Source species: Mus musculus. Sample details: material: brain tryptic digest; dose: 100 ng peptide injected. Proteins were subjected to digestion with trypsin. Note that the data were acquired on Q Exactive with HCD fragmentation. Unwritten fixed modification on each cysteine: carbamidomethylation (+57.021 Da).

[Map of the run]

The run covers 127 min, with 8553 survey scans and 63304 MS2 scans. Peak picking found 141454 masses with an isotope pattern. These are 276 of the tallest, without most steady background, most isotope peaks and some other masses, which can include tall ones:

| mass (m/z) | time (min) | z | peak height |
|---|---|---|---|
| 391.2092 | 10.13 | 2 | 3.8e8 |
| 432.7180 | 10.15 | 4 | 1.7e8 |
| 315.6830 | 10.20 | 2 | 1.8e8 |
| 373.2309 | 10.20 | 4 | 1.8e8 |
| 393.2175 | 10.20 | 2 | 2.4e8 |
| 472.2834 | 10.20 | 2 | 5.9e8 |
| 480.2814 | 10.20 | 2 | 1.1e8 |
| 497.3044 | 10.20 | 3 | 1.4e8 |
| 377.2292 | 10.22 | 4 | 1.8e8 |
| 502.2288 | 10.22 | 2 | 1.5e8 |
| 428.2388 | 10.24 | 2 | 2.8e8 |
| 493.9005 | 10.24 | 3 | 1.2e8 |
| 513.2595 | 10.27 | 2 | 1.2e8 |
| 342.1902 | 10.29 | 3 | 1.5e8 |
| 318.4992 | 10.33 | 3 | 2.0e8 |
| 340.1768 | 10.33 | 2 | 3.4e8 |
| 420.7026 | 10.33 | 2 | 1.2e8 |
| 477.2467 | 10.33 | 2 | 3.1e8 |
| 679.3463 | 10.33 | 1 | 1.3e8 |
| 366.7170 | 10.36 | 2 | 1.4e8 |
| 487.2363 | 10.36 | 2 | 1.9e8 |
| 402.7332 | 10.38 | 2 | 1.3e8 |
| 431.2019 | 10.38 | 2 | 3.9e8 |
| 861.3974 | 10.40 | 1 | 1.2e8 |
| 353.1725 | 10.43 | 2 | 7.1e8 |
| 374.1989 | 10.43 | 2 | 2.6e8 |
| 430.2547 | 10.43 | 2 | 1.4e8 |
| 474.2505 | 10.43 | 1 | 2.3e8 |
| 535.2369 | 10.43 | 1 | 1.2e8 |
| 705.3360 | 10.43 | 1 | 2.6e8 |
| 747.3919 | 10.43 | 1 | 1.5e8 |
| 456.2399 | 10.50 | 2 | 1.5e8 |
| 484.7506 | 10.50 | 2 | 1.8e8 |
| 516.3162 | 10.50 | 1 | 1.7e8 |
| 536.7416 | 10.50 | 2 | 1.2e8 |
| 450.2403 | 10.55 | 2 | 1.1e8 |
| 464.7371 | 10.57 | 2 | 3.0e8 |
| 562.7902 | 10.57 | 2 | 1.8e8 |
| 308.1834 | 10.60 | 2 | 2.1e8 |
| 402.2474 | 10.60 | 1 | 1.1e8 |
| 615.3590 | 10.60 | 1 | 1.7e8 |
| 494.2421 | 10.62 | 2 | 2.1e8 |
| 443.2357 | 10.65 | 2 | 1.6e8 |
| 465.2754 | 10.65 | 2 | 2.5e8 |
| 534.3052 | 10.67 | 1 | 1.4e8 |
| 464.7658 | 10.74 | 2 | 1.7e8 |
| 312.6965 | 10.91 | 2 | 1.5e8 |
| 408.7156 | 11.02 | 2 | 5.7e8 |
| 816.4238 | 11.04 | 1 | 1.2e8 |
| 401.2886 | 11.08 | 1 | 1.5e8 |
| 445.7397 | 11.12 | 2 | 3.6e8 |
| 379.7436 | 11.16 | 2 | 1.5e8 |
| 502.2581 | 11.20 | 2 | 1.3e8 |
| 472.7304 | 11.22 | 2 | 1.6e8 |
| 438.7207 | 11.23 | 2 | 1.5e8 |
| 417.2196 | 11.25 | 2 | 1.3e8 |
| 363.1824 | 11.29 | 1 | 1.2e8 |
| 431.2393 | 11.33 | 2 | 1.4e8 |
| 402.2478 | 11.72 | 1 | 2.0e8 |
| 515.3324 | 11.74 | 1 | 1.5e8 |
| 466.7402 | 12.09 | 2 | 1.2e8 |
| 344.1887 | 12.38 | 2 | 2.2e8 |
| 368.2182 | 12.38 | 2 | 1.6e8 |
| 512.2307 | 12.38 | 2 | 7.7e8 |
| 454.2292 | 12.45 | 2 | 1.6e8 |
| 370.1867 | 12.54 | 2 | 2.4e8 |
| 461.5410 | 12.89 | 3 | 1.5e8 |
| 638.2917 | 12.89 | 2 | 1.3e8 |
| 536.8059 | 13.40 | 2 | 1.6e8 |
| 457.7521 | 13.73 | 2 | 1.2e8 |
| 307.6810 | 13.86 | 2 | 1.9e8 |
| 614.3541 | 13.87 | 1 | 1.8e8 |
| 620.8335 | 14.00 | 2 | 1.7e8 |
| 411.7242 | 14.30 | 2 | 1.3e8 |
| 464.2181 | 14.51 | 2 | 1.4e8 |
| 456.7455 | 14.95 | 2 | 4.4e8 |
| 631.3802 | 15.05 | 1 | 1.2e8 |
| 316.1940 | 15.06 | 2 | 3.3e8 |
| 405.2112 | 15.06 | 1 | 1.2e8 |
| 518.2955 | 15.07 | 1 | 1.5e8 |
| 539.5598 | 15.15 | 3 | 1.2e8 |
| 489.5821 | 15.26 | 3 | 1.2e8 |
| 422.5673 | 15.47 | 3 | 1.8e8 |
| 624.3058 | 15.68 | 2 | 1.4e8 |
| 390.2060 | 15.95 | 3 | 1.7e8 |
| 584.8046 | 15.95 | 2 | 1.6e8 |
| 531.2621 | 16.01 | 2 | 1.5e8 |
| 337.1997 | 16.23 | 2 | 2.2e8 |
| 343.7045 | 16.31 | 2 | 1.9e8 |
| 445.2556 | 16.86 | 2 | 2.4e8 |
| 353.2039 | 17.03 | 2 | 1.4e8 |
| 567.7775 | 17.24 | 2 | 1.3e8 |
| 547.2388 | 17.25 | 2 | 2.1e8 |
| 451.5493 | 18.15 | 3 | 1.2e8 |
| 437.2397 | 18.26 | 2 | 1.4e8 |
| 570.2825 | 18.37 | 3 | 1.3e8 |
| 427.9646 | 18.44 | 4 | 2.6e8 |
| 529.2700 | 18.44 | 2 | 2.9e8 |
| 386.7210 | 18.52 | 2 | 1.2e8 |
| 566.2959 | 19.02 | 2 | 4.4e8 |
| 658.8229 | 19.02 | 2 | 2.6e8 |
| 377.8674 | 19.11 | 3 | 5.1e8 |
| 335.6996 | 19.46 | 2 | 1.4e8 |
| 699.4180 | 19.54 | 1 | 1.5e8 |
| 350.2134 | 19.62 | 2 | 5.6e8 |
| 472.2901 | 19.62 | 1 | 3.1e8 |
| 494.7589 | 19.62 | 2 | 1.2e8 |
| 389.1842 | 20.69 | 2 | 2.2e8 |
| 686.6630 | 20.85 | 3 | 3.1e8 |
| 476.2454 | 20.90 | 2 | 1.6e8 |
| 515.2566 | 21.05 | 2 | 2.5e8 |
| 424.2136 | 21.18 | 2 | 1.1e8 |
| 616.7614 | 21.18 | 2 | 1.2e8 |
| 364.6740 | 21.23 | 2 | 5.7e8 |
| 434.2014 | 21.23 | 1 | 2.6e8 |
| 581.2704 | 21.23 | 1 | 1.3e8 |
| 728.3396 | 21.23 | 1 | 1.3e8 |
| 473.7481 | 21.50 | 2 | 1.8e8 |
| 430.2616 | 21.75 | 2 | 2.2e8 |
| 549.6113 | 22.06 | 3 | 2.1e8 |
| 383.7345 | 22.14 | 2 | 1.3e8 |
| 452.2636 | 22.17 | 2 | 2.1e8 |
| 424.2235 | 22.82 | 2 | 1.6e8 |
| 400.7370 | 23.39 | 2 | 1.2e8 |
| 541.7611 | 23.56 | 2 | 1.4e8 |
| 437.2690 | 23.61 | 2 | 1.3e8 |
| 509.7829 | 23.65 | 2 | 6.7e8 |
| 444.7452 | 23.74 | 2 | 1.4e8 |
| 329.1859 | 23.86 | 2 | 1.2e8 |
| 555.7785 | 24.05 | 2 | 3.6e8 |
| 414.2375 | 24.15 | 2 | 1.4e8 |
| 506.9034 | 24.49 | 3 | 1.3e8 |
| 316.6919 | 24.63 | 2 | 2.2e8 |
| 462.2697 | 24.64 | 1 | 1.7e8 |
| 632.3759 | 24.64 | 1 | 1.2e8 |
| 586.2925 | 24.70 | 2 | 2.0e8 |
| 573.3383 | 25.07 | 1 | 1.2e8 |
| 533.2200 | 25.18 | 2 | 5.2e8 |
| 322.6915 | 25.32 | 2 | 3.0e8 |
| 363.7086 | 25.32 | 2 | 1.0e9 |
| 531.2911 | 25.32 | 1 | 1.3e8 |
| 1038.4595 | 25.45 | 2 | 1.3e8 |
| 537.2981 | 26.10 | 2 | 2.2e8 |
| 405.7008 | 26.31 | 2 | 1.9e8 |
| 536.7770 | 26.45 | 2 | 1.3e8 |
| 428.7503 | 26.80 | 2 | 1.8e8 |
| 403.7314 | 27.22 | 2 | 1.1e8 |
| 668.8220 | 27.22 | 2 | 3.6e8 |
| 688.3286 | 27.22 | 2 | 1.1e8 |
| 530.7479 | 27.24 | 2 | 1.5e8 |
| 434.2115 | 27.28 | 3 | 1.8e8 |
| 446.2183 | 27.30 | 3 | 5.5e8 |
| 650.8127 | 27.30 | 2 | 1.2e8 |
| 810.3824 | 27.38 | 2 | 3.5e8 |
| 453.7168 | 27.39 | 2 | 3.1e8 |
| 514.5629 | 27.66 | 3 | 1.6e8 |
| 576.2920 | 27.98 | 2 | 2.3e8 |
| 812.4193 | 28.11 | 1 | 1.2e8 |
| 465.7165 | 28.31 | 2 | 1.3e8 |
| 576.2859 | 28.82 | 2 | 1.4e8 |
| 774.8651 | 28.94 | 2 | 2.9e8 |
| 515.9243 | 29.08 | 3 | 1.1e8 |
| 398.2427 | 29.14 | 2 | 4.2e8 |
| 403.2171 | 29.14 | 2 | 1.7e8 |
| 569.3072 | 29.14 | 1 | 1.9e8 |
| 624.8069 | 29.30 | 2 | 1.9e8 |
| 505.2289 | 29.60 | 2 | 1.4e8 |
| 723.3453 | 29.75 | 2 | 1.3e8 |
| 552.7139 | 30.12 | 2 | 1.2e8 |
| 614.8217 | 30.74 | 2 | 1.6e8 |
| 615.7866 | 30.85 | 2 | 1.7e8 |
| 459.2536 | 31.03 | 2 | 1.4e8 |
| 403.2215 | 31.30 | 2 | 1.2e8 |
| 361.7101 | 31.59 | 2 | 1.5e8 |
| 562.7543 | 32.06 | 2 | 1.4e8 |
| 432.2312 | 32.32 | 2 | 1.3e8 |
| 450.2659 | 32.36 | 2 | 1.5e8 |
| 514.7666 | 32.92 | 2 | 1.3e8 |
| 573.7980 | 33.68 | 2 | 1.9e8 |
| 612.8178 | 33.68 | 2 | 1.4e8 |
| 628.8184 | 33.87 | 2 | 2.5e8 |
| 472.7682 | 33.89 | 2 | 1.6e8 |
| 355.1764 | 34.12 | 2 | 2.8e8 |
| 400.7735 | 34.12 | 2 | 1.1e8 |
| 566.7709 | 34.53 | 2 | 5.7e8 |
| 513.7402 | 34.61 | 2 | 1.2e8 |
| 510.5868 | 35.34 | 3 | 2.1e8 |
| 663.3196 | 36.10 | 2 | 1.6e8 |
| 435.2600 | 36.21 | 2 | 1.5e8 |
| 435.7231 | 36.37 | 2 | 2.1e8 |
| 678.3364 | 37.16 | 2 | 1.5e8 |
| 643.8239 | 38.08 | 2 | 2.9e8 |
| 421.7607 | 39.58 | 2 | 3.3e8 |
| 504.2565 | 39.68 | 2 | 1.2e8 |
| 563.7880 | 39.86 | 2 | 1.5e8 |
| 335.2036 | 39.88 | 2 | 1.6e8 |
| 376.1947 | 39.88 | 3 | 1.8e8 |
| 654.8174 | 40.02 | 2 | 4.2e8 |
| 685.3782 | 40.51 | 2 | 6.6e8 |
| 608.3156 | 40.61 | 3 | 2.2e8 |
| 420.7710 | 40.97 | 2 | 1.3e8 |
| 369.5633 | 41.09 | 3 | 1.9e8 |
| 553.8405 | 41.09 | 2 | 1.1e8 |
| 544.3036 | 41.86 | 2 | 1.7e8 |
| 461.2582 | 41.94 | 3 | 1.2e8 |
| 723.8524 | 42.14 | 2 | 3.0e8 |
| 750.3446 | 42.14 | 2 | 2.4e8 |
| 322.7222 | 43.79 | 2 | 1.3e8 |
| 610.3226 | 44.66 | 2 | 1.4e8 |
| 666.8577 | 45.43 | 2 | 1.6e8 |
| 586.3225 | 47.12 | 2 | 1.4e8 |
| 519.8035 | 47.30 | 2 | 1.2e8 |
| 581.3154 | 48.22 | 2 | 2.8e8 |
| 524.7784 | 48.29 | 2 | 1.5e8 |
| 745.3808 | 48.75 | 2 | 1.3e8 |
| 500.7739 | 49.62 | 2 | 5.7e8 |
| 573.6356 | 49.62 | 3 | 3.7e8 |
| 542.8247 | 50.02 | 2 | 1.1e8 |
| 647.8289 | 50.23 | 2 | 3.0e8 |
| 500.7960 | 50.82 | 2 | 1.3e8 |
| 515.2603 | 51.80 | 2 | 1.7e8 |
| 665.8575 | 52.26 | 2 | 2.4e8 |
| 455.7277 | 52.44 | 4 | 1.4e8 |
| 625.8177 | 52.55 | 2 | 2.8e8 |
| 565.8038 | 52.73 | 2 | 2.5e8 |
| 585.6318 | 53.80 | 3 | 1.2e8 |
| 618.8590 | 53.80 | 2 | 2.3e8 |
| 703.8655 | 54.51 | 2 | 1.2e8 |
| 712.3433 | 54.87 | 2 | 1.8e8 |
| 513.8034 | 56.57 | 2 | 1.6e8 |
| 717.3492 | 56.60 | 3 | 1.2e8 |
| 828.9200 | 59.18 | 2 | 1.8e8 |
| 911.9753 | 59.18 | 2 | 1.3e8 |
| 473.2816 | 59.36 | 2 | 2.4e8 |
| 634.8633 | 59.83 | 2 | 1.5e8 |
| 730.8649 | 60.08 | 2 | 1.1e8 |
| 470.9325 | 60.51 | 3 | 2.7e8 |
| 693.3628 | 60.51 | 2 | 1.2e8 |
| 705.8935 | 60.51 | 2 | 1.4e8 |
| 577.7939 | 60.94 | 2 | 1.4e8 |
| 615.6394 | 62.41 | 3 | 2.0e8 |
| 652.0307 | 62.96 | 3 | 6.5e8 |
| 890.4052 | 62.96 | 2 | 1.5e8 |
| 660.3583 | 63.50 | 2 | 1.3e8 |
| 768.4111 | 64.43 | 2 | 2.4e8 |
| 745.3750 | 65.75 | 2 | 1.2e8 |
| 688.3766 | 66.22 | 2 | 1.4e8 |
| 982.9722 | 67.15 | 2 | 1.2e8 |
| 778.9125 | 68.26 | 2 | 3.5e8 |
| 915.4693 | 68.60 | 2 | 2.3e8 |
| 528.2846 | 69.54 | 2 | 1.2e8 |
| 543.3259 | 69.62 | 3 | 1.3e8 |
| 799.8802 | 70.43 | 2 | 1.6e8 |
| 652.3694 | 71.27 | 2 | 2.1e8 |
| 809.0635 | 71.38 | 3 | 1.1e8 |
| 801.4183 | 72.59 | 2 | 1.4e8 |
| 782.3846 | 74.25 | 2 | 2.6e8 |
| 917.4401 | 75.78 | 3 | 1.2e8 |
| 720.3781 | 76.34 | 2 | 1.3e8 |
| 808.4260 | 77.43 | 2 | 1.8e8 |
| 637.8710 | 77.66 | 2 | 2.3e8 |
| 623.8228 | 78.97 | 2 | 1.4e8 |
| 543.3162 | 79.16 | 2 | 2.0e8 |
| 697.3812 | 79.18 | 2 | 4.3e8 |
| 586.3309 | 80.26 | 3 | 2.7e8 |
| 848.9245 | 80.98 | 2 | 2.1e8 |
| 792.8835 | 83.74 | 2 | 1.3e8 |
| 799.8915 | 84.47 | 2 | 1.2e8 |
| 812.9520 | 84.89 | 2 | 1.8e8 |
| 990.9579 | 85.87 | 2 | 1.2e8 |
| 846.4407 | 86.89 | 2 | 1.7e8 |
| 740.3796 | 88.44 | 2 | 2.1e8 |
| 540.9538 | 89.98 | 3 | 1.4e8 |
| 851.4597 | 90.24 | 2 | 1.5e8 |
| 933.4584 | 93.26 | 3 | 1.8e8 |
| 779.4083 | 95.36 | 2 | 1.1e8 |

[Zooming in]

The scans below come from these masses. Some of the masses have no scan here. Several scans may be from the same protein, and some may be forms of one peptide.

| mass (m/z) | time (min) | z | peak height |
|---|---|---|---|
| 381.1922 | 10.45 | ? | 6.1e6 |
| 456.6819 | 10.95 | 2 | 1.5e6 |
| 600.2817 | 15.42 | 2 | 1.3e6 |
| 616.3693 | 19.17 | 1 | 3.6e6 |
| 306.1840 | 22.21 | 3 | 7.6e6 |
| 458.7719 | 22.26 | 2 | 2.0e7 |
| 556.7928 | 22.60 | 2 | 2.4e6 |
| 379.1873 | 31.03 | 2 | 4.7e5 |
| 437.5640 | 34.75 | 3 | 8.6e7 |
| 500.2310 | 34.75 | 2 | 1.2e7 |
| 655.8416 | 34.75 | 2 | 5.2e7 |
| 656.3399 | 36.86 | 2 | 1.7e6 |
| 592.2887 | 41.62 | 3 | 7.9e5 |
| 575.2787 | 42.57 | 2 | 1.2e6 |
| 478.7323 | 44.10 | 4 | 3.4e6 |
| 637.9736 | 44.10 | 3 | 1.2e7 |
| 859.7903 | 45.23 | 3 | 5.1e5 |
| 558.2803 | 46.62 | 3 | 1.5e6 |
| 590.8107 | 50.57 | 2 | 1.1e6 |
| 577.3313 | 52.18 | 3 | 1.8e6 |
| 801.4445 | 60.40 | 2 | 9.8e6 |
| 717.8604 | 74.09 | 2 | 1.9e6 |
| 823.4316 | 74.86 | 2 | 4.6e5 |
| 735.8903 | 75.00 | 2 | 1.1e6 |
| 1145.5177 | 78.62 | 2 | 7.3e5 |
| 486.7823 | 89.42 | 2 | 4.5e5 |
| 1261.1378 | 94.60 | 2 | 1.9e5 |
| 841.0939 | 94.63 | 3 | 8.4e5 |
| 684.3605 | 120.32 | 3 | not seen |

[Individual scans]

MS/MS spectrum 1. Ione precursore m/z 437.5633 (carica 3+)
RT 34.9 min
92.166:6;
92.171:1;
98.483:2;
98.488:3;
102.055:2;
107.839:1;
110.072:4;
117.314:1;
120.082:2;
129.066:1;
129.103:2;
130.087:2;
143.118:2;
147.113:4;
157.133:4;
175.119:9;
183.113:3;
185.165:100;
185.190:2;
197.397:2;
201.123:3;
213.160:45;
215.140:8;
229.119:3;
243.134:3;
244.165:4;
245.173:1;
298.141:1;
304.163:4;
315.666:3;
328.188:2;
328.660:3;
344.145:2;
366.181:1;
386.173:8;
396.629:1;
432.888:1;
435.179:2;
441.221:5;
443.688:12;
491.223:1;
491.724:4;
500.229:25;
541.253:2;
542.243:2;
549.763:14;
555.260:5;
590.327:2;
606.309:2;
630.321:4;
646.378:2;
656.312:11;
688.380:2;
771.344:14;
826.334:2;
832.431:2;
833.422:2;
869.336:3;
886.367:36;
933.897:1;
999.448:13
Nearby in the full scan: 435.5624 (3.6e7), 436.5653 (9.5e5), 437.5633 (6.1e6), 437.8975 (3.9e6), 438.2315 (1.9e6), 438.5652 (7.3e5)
Top candidate: VLVLDDTNHER (99%)
Fragment ions:
- immonium E, 102.055
- immonium H, 110.072
- y1, 175.119
- a2, 185.165
- internal-LD-28, 201.123
- b2, 213.160
- internal-LD, 229.119
- y2, 304.163
- internal-VLD, 328.188
- y5^2, 328.660
- internal-LDD, 344.145
- y6^2, 386.173
- y3, 441.221
- y7^2, 443.688
- y8-18^2, 491.223
- y8^2, 500.229
- y9-17^2, 541.253
- y9^2, 549.763
- y4, 555.260
- y10^2, 606.309
- y5, 656.312
- y6, 771.344
- y7-17, 869.336
- y7, 886.367
- y8, 999.448

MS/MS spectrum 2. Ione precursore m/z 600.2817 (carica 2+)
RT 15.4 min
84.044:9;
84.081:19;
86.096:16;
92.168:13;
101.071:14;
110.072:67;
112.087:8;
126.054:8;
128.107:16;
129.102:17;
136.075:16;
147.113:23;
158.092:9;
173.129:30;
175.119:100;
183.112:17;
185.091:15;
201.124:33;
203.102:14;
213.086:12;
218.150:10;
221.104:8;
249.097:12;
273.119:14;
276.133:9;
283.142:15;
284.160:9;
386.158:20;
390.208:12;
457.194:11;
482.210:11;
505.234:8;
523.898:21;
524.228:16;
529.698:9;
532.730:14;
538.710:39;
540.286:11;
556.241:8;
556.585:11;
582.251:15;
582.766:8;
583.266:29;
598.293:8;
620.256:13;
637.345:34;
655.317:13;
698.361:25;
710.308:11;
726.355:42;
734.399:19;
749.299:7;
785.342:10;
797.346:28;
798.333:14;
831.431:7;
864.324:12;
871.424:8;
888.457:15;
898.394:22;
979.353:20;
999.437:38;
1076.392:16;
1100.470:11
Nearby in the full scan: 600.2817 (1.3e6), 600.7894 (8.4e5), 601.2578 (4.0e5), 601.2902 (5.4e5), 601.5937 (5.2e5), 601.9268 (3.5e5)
Top candidate: VTTTSQEYDR (99%)
Fragment ions:
- immonium E-18, 84.044
- immonium Q, 101.071
- immonium R-17, 112.087
- immonium Y, 136.075
- y1-17, 158.092
- a2, 173.129
- y1, 175.119
- b2-18, 183.112
- b2, 201.124
- y2-17, 273.119
- b3-18, 284.160
- y4, 582.251
- y5, 710.308
- y6, 797.346
- y7, 898.394
- y8, 999.437
- y9, 1100.470
Likely co-fragmented peptide: RPGATDGAPDDEDDGASR/3 at m/z 601.25, with y4 390.208, y5 505.234, b6 598.293, b7 655.317, b8 726.355

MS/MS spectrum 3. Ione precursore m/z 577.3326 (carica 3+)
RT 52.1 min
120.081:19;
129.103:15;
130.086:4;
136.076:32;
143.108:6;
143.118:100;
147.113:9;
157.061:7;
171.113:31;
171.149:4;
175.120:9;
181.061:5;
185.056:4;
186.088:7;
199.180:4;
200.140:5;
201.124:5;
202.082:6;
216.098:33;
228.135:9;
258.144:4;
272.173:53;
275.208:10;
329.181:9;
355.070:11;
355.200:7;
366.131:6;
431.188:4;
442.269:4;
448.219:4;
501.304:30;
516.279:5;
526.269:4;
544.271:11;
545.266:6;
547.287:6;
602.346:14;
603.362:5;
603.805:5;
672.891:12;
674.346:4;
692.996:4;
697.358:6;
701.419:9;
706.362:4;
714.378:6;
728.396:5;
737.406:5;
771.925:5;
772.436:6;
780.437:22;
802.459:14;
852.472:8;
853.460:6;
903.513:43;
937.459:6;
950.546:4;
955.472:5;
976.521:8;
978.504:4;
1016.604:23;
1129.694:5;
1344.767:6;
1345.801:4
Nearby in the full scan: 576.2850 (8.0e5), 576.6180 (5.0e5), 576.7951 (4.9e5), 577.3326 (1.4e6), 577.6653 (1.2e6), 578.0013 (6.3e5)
Top candidate: GISQTNLITTVTPEKK (99%)
Fragment ions:
- y1-18, 129.103
- y1-17, 130.086
- a2, 143.118
- y1, 147.113
- b2, 171.113
- internal-NL-28, 200.140
- internal-IS, 201.124
- internal-SQ, 216.098
- internal-NL, 228.135
- b3, 258.144
- y2, 275.208
- internal-ISQ, 329.181
- internal-PEK, 355.200
- internal-SQTN, 431.188
- internal-TNLI, 442.269
- y4, 501.304
- y5, 602.346
- y12^2, 672.891
- b7-17, 697.358
- y6, 701.419
- b7, 714.378
- y14-17^2, 771.925
- y14^2, 780.437
- y7, 802.459
- y8, 903.513
- y9, 1016.604
- y10, 1129.694
- y12, 1344.767

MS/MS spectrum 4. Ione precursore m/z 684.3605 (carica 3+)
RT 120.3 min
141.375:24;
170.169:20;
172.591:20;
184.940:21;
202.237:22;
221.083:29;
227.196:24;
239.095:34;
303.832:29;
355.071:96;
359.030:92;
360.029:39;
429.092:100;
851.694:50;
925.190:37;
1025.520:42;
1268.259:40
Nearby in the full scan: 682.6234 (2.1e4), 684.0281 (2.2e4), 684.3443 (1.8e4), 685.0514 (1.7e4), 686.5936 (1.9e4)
Top candidate: no confident match

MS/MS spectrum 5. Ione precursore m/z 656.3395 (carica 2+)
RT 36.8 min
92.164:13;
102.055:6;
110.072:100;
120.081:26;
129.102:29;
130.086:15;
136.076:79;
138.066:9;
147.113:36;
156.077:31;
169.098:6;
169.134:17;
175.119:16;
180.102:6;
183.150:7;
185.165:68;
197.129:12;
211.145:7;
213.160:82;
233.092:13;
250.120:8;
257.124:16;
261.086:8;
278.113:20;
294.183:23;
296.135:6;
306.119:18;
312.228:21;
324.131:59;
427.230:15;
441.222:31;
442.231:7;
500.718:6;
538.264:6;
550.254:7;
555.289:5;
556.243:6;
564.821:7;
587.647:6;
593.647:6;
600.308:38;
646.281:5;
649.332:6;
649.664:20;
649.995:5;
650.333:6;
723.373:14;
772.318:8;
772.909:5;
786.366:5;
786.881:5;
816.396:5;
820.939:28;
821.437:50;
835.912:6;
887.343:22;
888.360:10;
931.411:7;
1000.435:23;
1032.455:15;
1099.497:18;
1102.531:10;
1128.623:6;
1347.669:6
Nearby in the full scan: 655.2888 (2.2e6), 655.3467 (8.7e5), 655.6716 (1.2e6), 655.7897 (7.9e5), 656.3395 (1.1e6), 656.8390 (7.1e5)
Compared with scan 1, this peptide measures about 1.00 Da heavier. The peaks in common include scan 1's b2, y1 and y3. Shifted by that mass, divided by the ion's charge: that scan's y4 to 556.243, y7 to 887.343, y8 to 1000.435, y8^2 to 500.718, y9^2 to 550.254.
Top candidate: VLVLDDTN[Deamidated]HER (99%)
Fragment ions:
- immonium E, 102.055
- immonium H, 110.072
- y1, 175.119
- a2, 185.165
- b2, 213.160
- b3, 312.228
- y3, 441.222
- y8^2, 500.718
- y9^2, 550.254
- y4, 556.243
- y6, 772.318
- y7, 887.343
- y8, 1000.435
- y9, 1099.497

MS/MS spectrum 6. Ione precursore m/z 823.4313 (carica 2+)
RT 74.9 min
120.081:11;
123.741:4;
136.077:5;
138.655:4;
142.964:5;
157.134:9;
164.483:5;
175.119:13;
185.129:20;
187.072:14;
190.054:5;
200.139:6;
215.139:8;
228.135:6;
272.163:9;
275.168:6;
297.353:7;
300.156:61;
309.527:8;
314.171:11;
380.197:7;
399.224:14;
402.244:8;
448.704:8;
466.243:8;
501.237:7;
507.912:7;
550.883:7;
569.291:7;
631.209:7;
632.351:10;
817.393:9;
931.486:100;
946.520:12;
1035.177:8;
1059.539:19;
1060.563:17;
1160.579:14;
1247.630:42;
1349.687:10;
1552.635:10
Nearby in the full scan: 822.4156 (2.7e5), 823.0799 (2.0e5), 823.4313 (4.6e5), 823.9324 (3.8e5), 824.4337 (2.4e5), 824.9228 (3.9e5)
Top candidate: DAIVSTQPAMMVNLR (99%)
Fragment ions:
- internal-AI-28, 157.134
- y1, 175.119
- internal-AI, 185.129
- b2, 187.072
- internal-NL-28, 200.139
- internal-NL, 228.135
- a3, 272.163
- b3, 300.156
- b4, 399.224
- y3, 402.244
- y8^2, 466.243
- b6-18, 569.291
- y5, 632.351
- y7-17, 817.393
- y8, 931.486
- y9, 1059.539
- y10, 1160.579
- y11, 1247.630

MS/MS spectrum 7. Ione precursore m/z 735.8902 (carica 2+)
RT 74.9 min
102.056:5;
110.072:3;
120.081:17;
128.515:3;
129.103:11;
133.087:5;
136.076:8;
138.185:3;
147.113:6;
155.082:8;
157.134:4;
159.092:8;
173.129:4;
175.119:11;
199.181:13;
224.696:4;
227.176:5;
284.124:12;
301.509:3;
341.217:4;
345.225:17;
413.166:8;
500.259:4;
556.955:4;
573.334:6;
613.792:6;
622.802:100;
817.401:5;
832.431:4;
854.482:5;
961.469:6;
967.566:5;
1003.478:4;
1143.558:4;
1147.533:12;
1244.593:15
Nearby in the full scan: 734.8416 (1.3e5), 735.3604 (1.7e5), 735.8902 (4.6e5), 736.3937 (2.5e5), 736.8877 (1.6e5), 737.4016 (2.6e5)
Top candidate: LLPGEECVLDGLR (99%)
Fragment ions:
- immonium E, 102.056
- internal-PG, 155.082
- y1, 175.119
- a2, 199.181
- b2, 227.176
- internal-PGE, 284.124
- y3, 345.225
- internal-PGEE, 413.166
- y5, 573.334
- y11-18^2, 613.792
- y11^2, 622.802
- y7, 832.431
- y8, 961.469
- y10, 1147.533
- y11, 1244.593

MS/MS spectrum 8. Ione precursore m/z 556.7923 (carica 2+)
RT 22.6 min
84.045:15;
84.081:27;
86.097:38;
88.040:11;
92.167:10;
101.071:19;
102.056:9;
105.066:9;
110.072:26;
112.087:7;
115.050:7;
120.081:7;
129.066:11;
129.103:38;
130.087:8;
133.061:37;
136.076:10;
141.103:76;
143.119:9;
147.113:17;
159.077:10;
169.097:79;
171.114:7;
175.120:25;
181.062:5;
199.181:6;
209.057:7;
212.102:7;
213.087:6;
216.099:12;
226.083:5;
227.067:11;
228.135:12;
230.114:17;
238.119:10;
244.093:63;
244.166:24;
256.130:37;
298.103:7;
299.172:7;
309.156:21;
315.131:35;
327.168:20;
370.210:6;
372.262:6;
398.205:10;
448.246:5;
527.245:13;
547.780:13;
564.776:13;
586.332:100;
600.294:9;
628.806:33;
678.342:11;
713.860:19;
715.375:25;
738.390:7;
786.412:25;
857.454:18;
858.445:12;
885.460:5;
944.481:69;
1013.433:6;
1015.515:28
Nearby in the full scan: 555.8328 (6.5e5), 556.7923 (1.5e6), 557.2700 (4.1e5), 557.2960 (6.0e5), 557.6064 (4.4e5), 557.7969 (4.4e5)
Top candidate: PASAAEPGGSLR (99%)
Fragment ions:
- immonium E-18, 84.045
- immonium L/I, 86.097
- immonium E, 102.056
- immonium R-17, 112.087
- internal-GG, 115.050
- a2, 141.103
- internal-AS, 159.077
- b2, 169.097
- y1, 175.120
- internal-PGG, 212.102
- a3, 228.135
- internal-ASA, 230.114
- b3-18, 238.119
- b3, 256.130
- a4, 299.172
- b4-18, 309.156
- b4, 327.168
- a5, 370.210
- b5, 398.205
- b6, 527.245
- precursor-18^2, 547.780
- y6, 586.332
- y7, 715.375
- y8, 786.412
- y9, 857.454
- y10, 944.481
- y11, 1015.515

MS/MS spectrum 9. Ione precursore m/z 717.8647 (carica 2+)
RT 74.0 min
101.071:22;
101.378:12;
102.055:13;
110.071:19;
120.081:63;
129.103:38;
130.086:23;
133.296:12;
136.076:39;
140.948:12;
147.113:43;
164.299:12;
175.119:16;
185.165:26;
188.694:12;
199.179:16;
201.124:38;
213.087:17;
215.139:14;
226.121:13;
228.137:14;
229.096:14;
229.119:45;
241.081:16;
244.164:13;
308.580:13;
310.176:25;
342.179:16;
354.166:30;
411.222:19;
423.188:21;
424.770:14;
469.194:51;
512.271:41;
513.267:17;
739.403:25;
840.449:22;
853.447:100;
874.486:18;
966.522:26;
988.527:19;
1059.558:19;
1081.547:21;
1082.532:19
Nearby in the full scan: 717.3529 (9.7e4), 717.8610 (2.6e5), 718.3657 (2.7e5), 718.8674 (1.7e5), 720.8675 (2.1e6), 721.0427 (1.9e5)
Top candidate: [Gln->pyro-Glu]-QELDINNITTYK (99%)
Fragment ions:
- immonium Q, 101.071
- immonium E, 102.055
- y1-18, 129.103
- y1-17, 130.086
- immonium Y, 136.076
- y1, 147.113
- internal-LD-28, 201.124
- a2, 213.087
- internal-IT, 215.139
- internal-LD, 229.119
- b2, 241.081
- y2, 310.176
- internal-INN, 342.179
- b3, 354.166
- y3, 411.222
- b4, 469.194
- y4, 512.271
- y6, 739.403
- y7, 853.447
- y8, 966.522
- y9, 1081.547

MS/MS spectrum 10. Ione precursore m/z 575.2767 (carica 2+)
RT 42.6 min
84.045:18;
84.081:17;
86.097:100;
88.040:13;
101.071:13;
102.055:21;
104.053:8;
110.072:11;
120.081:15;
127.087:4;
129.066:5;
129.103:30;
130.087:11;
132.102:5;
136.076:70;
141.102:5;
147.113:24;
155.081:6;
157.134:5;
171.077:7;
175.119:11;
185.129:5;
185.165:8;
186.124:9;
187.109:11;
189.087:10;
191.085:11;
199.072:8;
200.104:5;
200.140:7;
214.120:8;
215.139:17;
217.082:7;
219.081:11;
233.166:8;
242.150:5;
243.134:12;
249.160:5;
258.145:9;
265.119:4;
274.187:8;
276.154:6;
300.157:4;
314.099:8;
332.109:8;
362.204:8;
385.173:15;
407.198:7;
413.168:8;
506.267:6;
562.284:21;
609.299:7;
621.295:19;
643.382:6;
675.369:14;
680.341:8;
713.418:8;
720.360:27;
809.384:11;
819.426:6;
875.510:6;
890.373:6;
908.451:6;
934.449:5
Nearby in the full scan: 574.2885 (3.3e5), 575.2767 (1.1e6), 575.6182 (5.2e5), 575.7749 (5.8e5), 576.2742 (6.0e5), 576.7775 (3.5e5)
Top candidate: SQDVEALMEK (98%)
Fragment ions:
- immonium E-18, 84.045
- immonium K-17, 84.081
- immonium L/I, 86.097
- immonium D, 88.040
- immonium Q, 101.071
- immonium E, 102.055
- immonium M, 104.053
- y1-18, 129.103
- y1-17, 130.087
- y1, 147.113
- b2-17, 199.072
- y2-18, 258.145
- y2, 276.154
- internal-VEA, 300.157
- b3-17, 314.099
- y3, 407.198
- b4-17, 413.168
- y6, 720.360
- y7, 819.426
- y8, 934.449

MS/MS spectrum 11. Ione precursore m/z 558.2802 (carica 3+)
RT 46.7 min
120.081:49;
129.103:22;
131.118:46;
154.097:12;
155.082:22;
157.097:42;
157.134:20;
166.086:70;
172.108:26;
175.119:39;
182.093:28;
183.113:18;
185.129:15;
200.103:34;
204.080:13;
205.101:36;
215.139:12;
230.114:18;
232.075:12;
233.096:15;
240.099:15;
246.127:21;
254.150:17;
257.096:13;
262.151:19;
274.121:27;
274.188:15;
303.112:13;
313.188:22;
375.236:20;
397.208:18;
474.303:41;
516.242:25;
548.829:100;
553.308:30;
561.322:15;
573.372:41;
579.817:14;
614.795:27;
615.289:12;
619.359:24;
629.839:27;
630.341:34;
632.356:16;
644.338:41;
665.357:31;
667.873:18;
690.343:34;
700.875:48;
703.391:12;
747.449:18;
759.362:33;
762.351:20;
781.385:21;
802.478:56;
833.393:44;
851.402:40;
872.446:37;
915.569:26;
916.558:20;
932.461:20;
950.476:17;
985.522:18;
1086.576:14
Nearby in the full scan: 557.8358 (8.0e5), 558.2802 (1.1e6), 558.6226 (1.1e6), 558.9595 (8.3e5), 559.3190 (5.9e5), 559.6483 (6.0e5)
Top candidate: TMVLHCQLSAEEVR (90%)
Fragment ions:
- y1, 175.119
- a2, 205.101
- b2, 233.096
- y2, 274.188
- y10^2, 614.795
- y6, 690.343

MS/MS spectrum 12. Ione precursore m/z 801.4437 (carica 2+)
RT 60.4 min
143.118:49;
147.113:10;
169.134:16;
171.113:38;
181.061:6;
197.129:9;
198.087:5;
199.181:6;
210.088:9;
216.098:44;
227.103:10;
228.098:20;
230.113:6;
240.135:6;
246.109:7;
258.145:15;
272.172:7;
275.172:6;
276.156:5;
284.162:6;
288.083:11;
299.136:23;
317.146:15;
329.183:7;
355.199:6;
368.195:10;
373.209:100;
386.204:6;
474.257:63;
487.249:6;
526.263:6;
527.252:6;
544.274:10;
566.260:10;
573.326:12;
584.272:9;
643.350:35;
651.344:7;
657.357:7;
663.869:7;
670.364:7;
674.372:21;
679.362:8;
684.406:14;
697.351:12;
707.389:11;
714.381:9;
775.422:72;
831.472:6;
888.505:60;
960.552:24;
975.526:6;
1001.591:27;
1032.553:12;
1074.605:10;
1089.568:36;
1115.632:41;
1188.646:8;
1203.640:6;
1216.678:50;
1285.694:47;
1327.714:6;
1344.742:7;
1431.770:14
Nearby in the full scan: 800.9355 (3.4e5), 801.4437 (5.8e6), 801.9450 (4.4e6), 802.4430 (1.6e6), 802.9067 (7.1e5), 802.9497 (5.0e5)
Relative to scan 3, this peptide measures about 128.10 Da lighter. Shared peaks include that scan's b2, b3, b7 and y1. Shifted by that mass: scan 3's y4 to 373.209 (y3 here), y6 to 573.326 (y5 here), y7 to 674.372 (y6 here), y8 to 775.422 (y7 here), y9 to 888.505 (y8 here).
Top candidate: GISQTNLITTVTPEK (99%)
Fragment ions:
- a2, 143.118
- y1, 147.113
- b2, 171.113
- internal-SQ-18, 198.087
- internal-SQ, 216.098
- internal-PE, 227.103
- internal-QT, 230.113
- b3-18, 240.135
- b3, 258.145
- y2, 276.156
- internal-SQT-18, 299.136
- internal-SQT, 317.146
- internal-ISQ, 329.183
- y3-18, 355.199
- b4-18, 368.195
- y3, 373.209
- b4, 386.204
- y4, 474.257
- b5, 487.249
- y5, 573.326
- b6-17, 584.272
- y12-18^2, 663.869
- y6, 674.372
- b7-17, 697.351
- y13-18^2, 707.389
- b7, 714.381
- y7, 775.422
- y8, 888.505
- y9, 1001.591
- y10, 1115.632
- y11, 1216.678
- y12-17, 1327.714
- y12, 1344.742
- y13, 1431.770

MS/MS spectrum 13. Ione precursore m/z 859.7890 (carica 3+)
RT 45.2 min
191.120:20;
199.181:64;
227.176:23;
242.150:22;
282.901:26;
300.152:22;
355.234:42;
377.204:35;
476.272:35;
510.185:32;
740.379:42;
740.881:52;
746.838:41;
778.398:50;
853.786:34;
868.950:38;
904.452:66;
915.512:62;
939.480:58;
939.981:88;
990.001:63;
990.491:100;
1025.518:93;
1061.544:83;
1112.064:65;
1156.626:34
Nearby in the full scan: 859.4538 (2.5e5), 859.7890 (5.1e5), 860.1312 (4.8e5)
Top candidate: LLQTAATAAQQGGQANHPTAAVVTEK at M+1 (25%); alternatively LLQTAATAAQQGGQAN[Deamidated]HPTAAVVTEK (20%); alternatively LLQTAATAAQQ[Deamidated]GGQANHPTAAVVTEK (15%); alternatively LLQTAATAAQ[Deamidated]QGGQANHPTAAVVTEK (15%); alternatively something unlisted (25%)
Fragment ions (first sequence):
- a2, 199.181
- b2, 227.176
- internal-LQ, 242.150
- b3, 355.234
- y3, 377.204
- y4, 476.272
- y15^2, 740.379
- y15^2 isotope, 740.881
- precursor-17^3, 853.786
- y9, 915.512
- y19^2, 939.480
- y19^2 isotope, 939.981
- y20^2, 990.001
- y21^2, 1025.518

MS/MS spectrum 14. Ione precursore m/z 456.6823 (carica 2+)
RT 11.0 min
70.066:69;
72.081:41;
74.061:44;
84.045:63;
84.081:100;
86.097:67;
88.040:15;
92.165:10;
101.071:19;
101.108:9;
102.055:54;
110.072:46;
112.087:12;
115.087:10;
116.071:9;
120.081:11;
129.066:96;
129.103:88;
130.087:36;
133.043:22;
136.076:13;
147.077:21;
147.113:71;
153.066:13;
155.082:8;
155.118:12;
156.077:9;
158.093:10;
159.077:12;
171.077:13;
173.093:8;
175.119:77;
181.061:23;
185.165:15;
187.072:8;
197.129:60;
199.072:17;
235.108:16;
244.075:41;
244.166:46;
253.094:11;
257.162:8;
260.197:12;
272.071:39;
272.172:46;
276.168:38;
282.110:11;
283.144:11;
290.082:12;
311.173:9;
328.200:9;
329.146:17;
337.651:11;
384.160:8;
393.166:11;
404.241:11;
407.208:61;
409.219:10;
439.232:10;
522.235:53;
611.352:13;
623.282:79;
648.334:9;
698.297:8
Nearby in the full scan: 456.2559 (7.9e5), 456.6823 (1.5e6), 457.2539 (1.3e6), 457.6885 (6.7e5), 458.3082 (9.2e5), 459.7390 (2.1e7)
Top candidate: ECTDMTR (99%)
Fragment ions:
- immonium T, 74.061
- immonium E-18, 84.045
- immonium D, 88.040
- a1, 102.055
- immonium R-17, 112.087
- immonium C(cam), 133.043
- y1-17, 158.093
- y1, 175.119
- b2-18, 272.071
- y2, 276.168
- b2, 290.082
- y3, 407.208
- y4, 522.235
- y5, 623.282

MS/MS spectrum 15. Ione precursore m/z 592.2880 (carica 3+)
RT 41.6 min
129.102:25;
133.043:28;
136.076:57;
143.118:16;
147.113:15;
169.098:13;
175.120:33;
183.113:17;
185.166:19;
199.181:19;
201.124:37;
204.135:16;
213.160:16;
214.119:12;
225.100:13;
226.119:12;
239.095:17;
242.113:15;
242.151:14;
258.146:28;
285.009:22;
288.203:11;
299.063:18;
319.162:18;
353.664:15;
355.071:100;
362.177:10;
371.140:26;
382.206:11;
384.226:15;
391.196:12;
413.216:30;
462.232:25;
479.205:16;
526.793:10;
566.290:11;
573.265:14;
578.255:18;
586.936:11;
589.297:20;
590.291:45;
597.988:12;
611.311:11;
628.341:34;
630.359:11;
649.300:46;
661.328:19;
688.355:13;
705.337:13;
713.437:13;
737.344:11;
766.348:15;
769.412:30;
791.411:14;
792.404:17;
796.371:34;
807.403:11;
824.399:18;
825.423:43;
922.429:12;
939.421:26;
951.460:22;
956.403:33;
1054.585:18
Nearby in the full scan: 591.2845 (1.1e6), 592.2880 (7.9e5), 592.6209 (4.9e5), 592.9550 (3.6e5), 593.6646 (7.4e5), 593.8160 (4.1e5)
Top candidate: SHSLPNSLDYAQASER (99%)
Fragment ions:
- immonium Y, 136.076
- y1, 175.120
- b2, 225.100
- b7-17^2, 353.664
- b7^2, 362.177
- y3, 391.196
- y4, 462.232
- y5-17, 573.265
- y5, 590.291
- y6, 661.328
- b7-18, 705.337
- y7, 824.399
- y8, 939.421
- b9, 951.460

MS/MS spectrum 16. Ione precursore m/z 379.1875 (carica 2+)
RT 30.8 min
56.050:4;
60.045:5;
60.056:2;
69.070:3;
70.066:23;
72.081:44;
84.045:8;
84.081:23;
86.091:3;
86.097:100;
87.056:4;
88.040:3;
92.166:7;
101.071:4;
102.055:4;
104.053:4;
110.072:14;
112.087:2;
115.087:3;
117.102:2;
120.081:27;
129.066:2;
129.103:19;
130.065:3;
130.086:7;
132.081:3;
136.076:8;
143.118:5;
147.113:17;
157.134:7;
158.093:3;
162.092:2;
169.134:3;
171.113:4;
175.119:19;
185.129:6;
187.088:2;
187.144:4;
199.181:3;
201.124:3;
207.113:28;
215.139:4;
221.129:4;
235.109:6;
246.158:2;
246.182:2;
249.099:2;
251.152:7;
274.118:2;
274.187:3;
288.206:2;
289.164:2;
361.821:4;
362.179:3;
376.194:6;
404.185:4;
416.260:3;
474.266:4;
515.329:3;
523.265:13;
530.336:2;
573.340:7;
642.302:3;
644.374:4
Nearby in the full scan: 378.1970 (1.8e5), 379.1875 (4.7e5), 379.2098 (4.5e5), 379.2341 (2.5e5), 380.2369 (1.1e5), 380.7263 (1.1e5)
Top candidate: SFFSGGR (95%)
Fragment ions:
- a1, 60.045
- immonium R-17, 112.087
- immonium F, 120.081
- y1-17, 158.093
- y1, 175.119
- a2, 207.113
- b2, 235.109
- y3, 289.164
- y4, 376.194
- y5, 523.265

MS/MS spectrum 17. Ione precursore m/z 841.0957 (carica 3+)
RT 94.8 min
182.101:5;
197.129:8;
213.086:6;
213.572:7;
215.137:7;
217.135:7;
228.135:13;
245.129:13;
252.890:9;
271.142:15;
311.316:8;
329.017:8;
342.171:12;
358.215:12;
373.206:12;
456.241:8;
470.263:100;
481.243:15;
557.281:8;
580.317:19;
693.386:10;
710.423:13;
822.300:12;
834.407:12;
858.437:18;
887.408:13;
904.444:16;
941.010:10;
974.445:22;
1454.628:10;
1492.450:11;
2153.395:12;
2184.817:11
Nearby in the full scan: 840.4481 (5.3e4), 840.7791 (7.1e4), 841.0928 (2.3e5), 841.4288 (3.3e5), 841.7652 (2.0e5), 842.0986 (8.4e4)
Top candidate: GNVQVVIPFLTESYSSSQDPPEK (90%)
Fragment ions:
- internal-DP, 213.086
- internal-PF-28, 217.135
- internal-VQ, 228.135
- internal-PF, 245.129
- b3, 271.142
- internal-IPF, 358.215
- y3, 373.206
- y4, 470.263
- b5-17, 481.243
- b6-17, 580.317
- b7-17, 693.386
- b7, 710.423
- y8, 887.408
- y9, 974.445
- y13, 1454.628

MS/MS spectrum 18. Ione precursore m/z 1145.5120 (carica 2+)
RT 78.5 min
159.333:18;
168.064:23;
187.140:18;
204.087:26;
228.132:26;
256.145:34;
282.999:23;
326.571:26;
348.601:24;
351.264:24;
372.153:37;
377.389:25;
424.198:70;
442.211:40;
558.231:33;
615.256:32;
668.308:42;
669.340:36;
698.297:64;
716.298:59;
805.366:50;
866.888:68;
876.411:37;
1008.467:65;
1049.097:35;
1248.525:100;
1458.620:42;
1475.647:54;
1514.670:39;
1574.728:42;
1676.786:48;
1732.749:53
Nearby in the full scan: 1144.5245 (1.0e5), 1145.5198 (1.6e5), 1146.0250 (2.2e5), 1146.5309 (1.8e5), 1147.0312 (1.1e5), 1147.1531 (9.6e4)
Top candidate: [Gln->pyro-Glu]-QYPWGTVQVENEAHCDFVK (99%)
Fragment ions:
- internal-VQ, 228.132
- b3, 372.153
- b4, 558.231
- b5, 615.256
- y5, 668.308
- b6-18, 698.297
- b6, 716.298
- y6, 805.366
- y15^2, 866.888
- y7, 876.411
- y17^2, 1008.467
- y10, 1248.525
- y12-17, 1458.620
- y12, 1475.647
- y13, 1574.728

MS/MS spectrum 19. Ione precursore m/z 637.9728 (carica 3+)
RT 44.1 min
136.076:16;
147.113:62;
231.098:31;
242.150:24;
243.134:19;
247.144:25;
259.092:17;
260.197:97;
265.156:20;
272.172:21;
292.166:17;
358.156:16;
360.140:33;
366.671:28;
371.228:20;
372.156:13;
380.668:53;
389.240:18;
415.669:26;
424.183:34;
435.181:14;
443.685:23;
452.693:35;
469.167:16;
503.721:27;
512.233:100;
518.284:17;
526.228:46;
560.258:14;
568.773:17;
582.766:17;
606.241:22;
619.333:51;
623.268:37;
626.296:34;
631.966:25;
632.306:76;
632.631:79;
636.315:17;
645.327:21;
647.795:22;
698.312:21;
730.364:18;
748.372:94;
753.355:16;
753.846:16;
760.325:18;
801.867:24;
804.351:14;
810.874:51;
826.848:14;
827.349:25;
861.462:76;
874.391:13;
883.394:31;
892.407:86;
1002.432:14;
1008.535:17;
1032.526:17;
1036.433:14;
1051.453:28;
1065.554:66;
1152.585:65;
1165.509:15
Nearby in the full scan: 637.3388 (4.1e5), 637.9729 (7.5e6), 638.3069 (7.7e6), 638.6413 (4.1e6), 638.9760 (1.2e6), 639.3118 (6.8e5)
Top candidate: KYDTDHSGFIETEELK (99%)
Fragment ions:
- immonium Y, 136.076
- y1, 147.113
- internal-ET, 231.098
- internal-IE, 243.134
- internal-EE, 259.092
- y2, 260.197
- b2, 292.166
- internal-ETE, 360.140
- y3-18, 371.228
- b6-17^2, 372.156
- b6^2, 380.668
- y3, 389.240
- b7-17^2, 415.669
- b7^2, 424.183
- b8-18^2, 443.685
- b8^2, 452.693
- internal-DTDH, 469.167
- y4, 518.284
- b9^2, 526.228
- b10^2, 582.766
- b5-17, 606.241
- y5, 619.333
- b5, 623.268
- precursor-18^3, 631.966
- precursor-17^3, 632.306
- y11-18^2, 636.315
- y11^2, 645.327
- y6-18, 730.364
- y6, 748.372
- y13^2, 753.355
- b6, 760.325
- y14-18^2, 801.867
- y14^2, 810.874
- b14^2, 826.848
- b14^2 isotope, 827.349
- y7, 861.462
- b15-18^2, 874.391
- b15^2, 883.394
- y15^2, 892.407
- y8, 1008.535
- b9, 1051.453
- y9, 1065.554
- y10, 1152.585

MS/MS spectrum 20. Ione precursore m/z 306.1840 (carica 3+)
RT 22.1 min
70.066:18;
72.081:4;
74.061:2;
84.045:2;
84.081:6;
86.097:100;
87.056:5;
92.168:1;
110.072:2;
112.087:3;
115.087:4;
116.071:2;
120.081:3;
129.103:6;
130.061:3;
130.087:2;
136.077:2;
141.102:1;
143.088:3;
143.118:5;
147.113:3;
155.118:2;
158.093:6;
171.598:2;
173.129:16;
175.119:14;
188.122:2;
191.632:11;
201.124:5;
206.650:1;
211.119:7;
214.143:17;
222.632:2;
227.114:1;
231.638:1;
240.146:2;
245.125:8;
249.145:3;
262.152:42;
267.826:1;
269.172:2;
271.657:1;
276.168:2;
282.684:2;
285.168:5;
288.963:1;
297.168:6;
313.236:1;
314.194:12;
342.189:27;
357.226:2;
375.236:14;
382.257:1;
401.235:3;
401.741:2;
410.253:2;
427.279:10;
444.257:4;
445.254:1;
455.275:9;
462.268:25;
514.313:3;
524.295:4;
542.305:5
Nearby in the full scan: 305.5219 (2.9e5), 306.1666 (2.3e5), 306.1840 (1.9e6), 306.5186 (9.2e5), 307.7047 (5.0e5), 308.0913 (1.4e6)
Top candidate: LRGQSVTR (90%)
Fragment ions:
- immonium V, 72.081
- immonium T, 74.061
- immonium Q-17, 84.045
- immonium L/I, 86.097
- immonium R-17, 112.087
- y1-17, 158.093
- internal-VT-28, 173.129
- y1, 175.119
- y3^2, 188.122
- internal-VT, 201.124
- y4-18^2, 222.632
- y4^2, 231.638
- b5^2, 271.657
- y2, 276.168
- internal-RGQ, 342.189
- y3-18, 357.226
- y3, 375.236
- a4, 427.279
- y4-18, 444.257
- b4, 455.275
- y4, 462.268
- a5, 514.313
- b5-18, 524.295
- b5, 542.305

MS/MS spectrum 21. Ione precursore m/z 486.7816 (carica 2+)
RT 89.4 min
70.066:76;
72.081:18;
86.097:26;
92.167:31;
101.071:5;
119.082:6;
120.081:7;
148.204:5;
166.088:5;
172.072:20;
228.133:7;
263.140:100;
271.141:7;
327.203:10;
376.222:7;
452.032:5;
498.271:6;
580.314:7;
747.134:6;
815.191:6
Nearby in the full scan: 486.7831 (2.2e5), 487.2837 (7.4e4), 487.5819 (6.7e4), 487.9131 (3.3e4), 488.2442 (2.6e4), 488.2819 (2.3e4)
Top candidate: GNVQVVIPF (99%)
Fragment ions:
- immonium P, 70.066
- immonium V, 72.081
- immonium L/I, 86.097
- immonium Q, 101.071
- immonium F, 120.081
- y1, 166.088
- b2, 172.072
- internal-VQ, 228.133
- y2, 263.140
- b3, 271.141
- internal-VQV, 327.203
- y3, 376.222
- b5, 498.271
- b6-17, 580.314

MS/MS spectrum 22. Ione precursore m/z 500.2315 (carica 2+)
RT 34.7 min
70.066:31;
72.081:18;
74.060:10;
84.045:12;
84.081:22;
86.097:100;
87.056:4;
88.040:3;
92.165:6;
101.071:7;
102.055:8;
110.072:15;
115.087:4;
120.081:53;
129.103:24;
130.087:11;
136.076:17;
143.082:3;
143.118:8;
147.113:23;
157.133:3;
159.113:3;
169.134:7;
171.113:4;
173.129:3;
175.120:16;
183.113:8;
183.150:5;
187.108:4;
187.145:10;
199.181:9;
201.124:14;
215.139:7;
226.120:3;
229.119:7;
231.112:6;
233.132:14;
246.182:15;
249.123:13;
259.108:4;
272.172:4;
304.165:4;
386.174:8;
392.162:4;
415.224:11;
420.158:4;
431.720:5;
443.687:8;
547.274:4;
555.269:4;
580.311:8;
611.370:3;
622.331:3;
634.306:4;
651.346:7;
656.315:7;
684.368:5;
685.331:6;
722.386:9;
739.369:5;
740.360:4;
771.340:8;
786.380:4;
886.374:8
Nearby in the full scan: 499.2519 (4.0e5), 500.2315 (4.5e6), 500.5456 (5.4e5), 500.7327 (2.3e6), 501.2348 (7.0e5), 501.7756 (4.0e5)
Compared with scan 1, the neutral mass is about 311.22 Da lighter. The two peak together, so the shorter may have broken off the longer in the ion source. Recurring here: scan 1's y1, y2, y4, y5, y6, y6^2, y7 and y7^2.
Top candidate: LDDTNHER (85%); alternatively something unlisted (15%)
Fragment ions:
- immonium T, 74.060
- immonium E-18, 84.045
- immonium L/I, 86.097
- immonium N, 87.056
- immonium D, 88.040
- immonium E, 102.055
- immonium H, 110.072
- y1, 175.120
- a2, 201.124
- b2, 229.119
- y2, 304.165
- y6^2, 386.174
- y7^2, 443.687
- y4, 555.269
- y5, 656.315
- y6, 771.340
- y7, 886.374

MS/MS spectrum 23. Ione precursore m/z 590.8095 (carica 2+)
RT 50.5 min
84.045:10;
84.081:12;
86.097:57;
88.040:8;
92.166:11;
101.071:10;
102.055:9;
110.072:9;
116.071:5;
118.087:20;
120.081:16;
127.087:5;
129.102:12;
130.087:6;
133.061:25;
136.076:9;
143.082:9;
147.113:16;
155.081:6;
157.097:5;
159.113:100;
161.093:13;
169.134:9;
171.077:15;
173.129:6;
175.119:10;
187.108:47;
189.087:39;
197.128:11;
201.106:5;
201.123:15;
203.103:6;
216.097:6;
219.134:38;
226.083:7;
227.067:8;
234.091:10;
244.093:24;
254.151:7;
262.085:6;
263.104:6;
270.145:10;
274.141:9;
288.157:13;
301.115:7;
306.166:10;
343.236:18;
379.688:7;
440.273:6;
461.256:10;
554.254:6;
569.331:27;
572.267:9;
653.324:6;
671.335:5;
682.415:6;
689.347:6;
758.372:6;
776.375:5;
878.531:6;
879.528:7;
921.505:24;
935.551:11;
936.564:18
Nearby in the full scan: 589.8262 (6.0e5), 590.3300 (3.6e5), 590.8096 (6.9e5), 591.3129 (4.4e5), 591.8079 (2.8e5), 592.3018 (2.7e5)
Top candidate: SVSSGSGTLVSTV (99%)
Fragment ions:
- immonium L/I, 86.097
- y1, 118.087
- a2, 159.113
- b2, 187.108
- y2-18, 201.123
- y2, 219.134
- b3, 274.141
- y3-18, 288.157
- y3, 306.166
- b9-18, 758.372
- b9, 776.375

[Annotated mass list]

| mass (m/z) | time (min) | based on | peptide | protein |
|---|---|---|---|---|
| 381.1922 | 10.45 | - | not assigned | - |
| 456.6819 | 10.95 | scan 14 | ECTDMTR | a variant or close relative of Tceal5 |
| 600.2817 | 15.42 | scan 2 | VTTTSQEYDR | Gak |
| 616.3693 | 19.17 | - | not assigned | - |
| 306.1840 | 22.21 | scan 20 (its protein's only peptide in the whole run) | LRGQSVTR | Gimap3 (or a close relative) (rests on one peptide) |
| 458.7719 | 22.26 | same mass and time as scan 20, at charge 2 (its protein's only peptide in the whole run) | LRGQSVTR | Gimap3 (or a close relative) (rests on one peptide) |
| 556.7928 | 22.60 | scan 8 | PASAAEPGGSLR | C2cd2l |
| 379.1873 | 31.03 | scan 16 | SFFSGGR | Plxnb1 |
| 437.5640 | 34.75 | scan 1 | VLVLDDTNHER | Cnp |
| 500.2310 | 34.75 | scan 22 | LDDTNHER | Cnp |
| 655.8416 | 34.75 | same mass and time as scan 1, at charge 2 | VLVLDDTNHER | Cnp |
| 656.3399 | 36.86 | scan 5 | VLVLDDTN[Deamidated]HER | Cnp |
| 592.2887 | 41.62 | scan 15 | SHSLPNSLDYAQASER | Rmdn3 |
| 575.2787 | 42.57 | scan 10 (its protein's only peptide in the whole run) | SQDVEALMEK | Dnah6 (rests on one peptide) |
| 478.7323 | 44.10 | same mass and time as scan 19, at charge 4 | KYDTDHSGFIETEELK | Calb1 |
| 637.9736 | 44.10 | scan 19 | KYDTDHSGFIETEELK | Calb1 |
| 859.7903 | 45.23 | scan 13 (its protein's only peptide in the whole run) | LLQTAATAAQQGGQANHPTAAVVTEK at M+1 (only a guess) | Stat3, if the peptide is right (rests on one peptide) |
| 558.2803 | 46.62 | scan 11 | TMVLHCQLSAEEVR | C2cd2l |
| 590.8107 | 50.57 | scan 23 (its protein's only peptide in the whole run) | SVSSGSGTLVSTV | Baiap2 (or a close relative) (rests on one peptide) |
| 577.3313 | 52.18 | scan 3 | GISQTNLITTVTPEKK | Epb41l3 |
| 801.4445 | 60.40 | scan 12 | GISQTNLITTVTPEK | Epb41l3 |
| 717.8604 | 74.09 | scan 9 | [Gln->pyro-Glu]-QELDINNITTYK | Calb1 |
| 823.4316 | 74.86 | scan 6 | DAIVSTQPAMMVNLR | C2cd2l |
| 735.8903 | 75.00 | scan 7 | LLPGEECVLDGLR | Sbf1 |
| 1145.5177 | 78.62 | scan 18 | [Gln->pyro-Glu]-QYPWGTVQVENEAHCDFVK | Septin6 |
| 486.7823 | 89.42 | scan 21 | GNVQVVIPF | Uba1 |
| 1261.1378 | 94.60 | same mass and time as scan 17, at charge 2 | GNVQVVIPFLTESYSSSQDPPEK | Uba1 |
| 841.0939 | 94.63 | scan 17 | GNVQVVIPFLTESYSSSQDPPEK | Uba1 |
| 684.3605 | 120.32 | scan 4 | not assigned | - |

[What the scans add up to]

- Scans 1, 5 and 22: 2 peptides of 2',3'-cyclic-nucleotide 3'-phosphodiesterase (Cnp, P16330). These scans cover residues 117-127 of its 420 residues.
- Scans 3 and 12: 2 peptides of Band 4.1-like protein 3 (Epb41l3, Q9WV92). These scans cover residues 484-499 of its 929 residues.
- Scans 6, 8 and 11: 3 peptides of Phospholipid transfer protein C2CD2L (C2cd2l, Q80X80). These scans cover residues 50-61, 149-162 and 244-258 of its 706 residues.
- Scans 9 and 19: 2 peptides of Calbindin (Calb1, P12658). These scans cover residues 109-124 and 224-235 of its 261 residues.
- Scans 17 and 21: 2 peptides of Ubiquitin-like modifier-activating enzyme 1 (Uba1, Q02053). These scans cover residues 605-627 of its 1058 residues.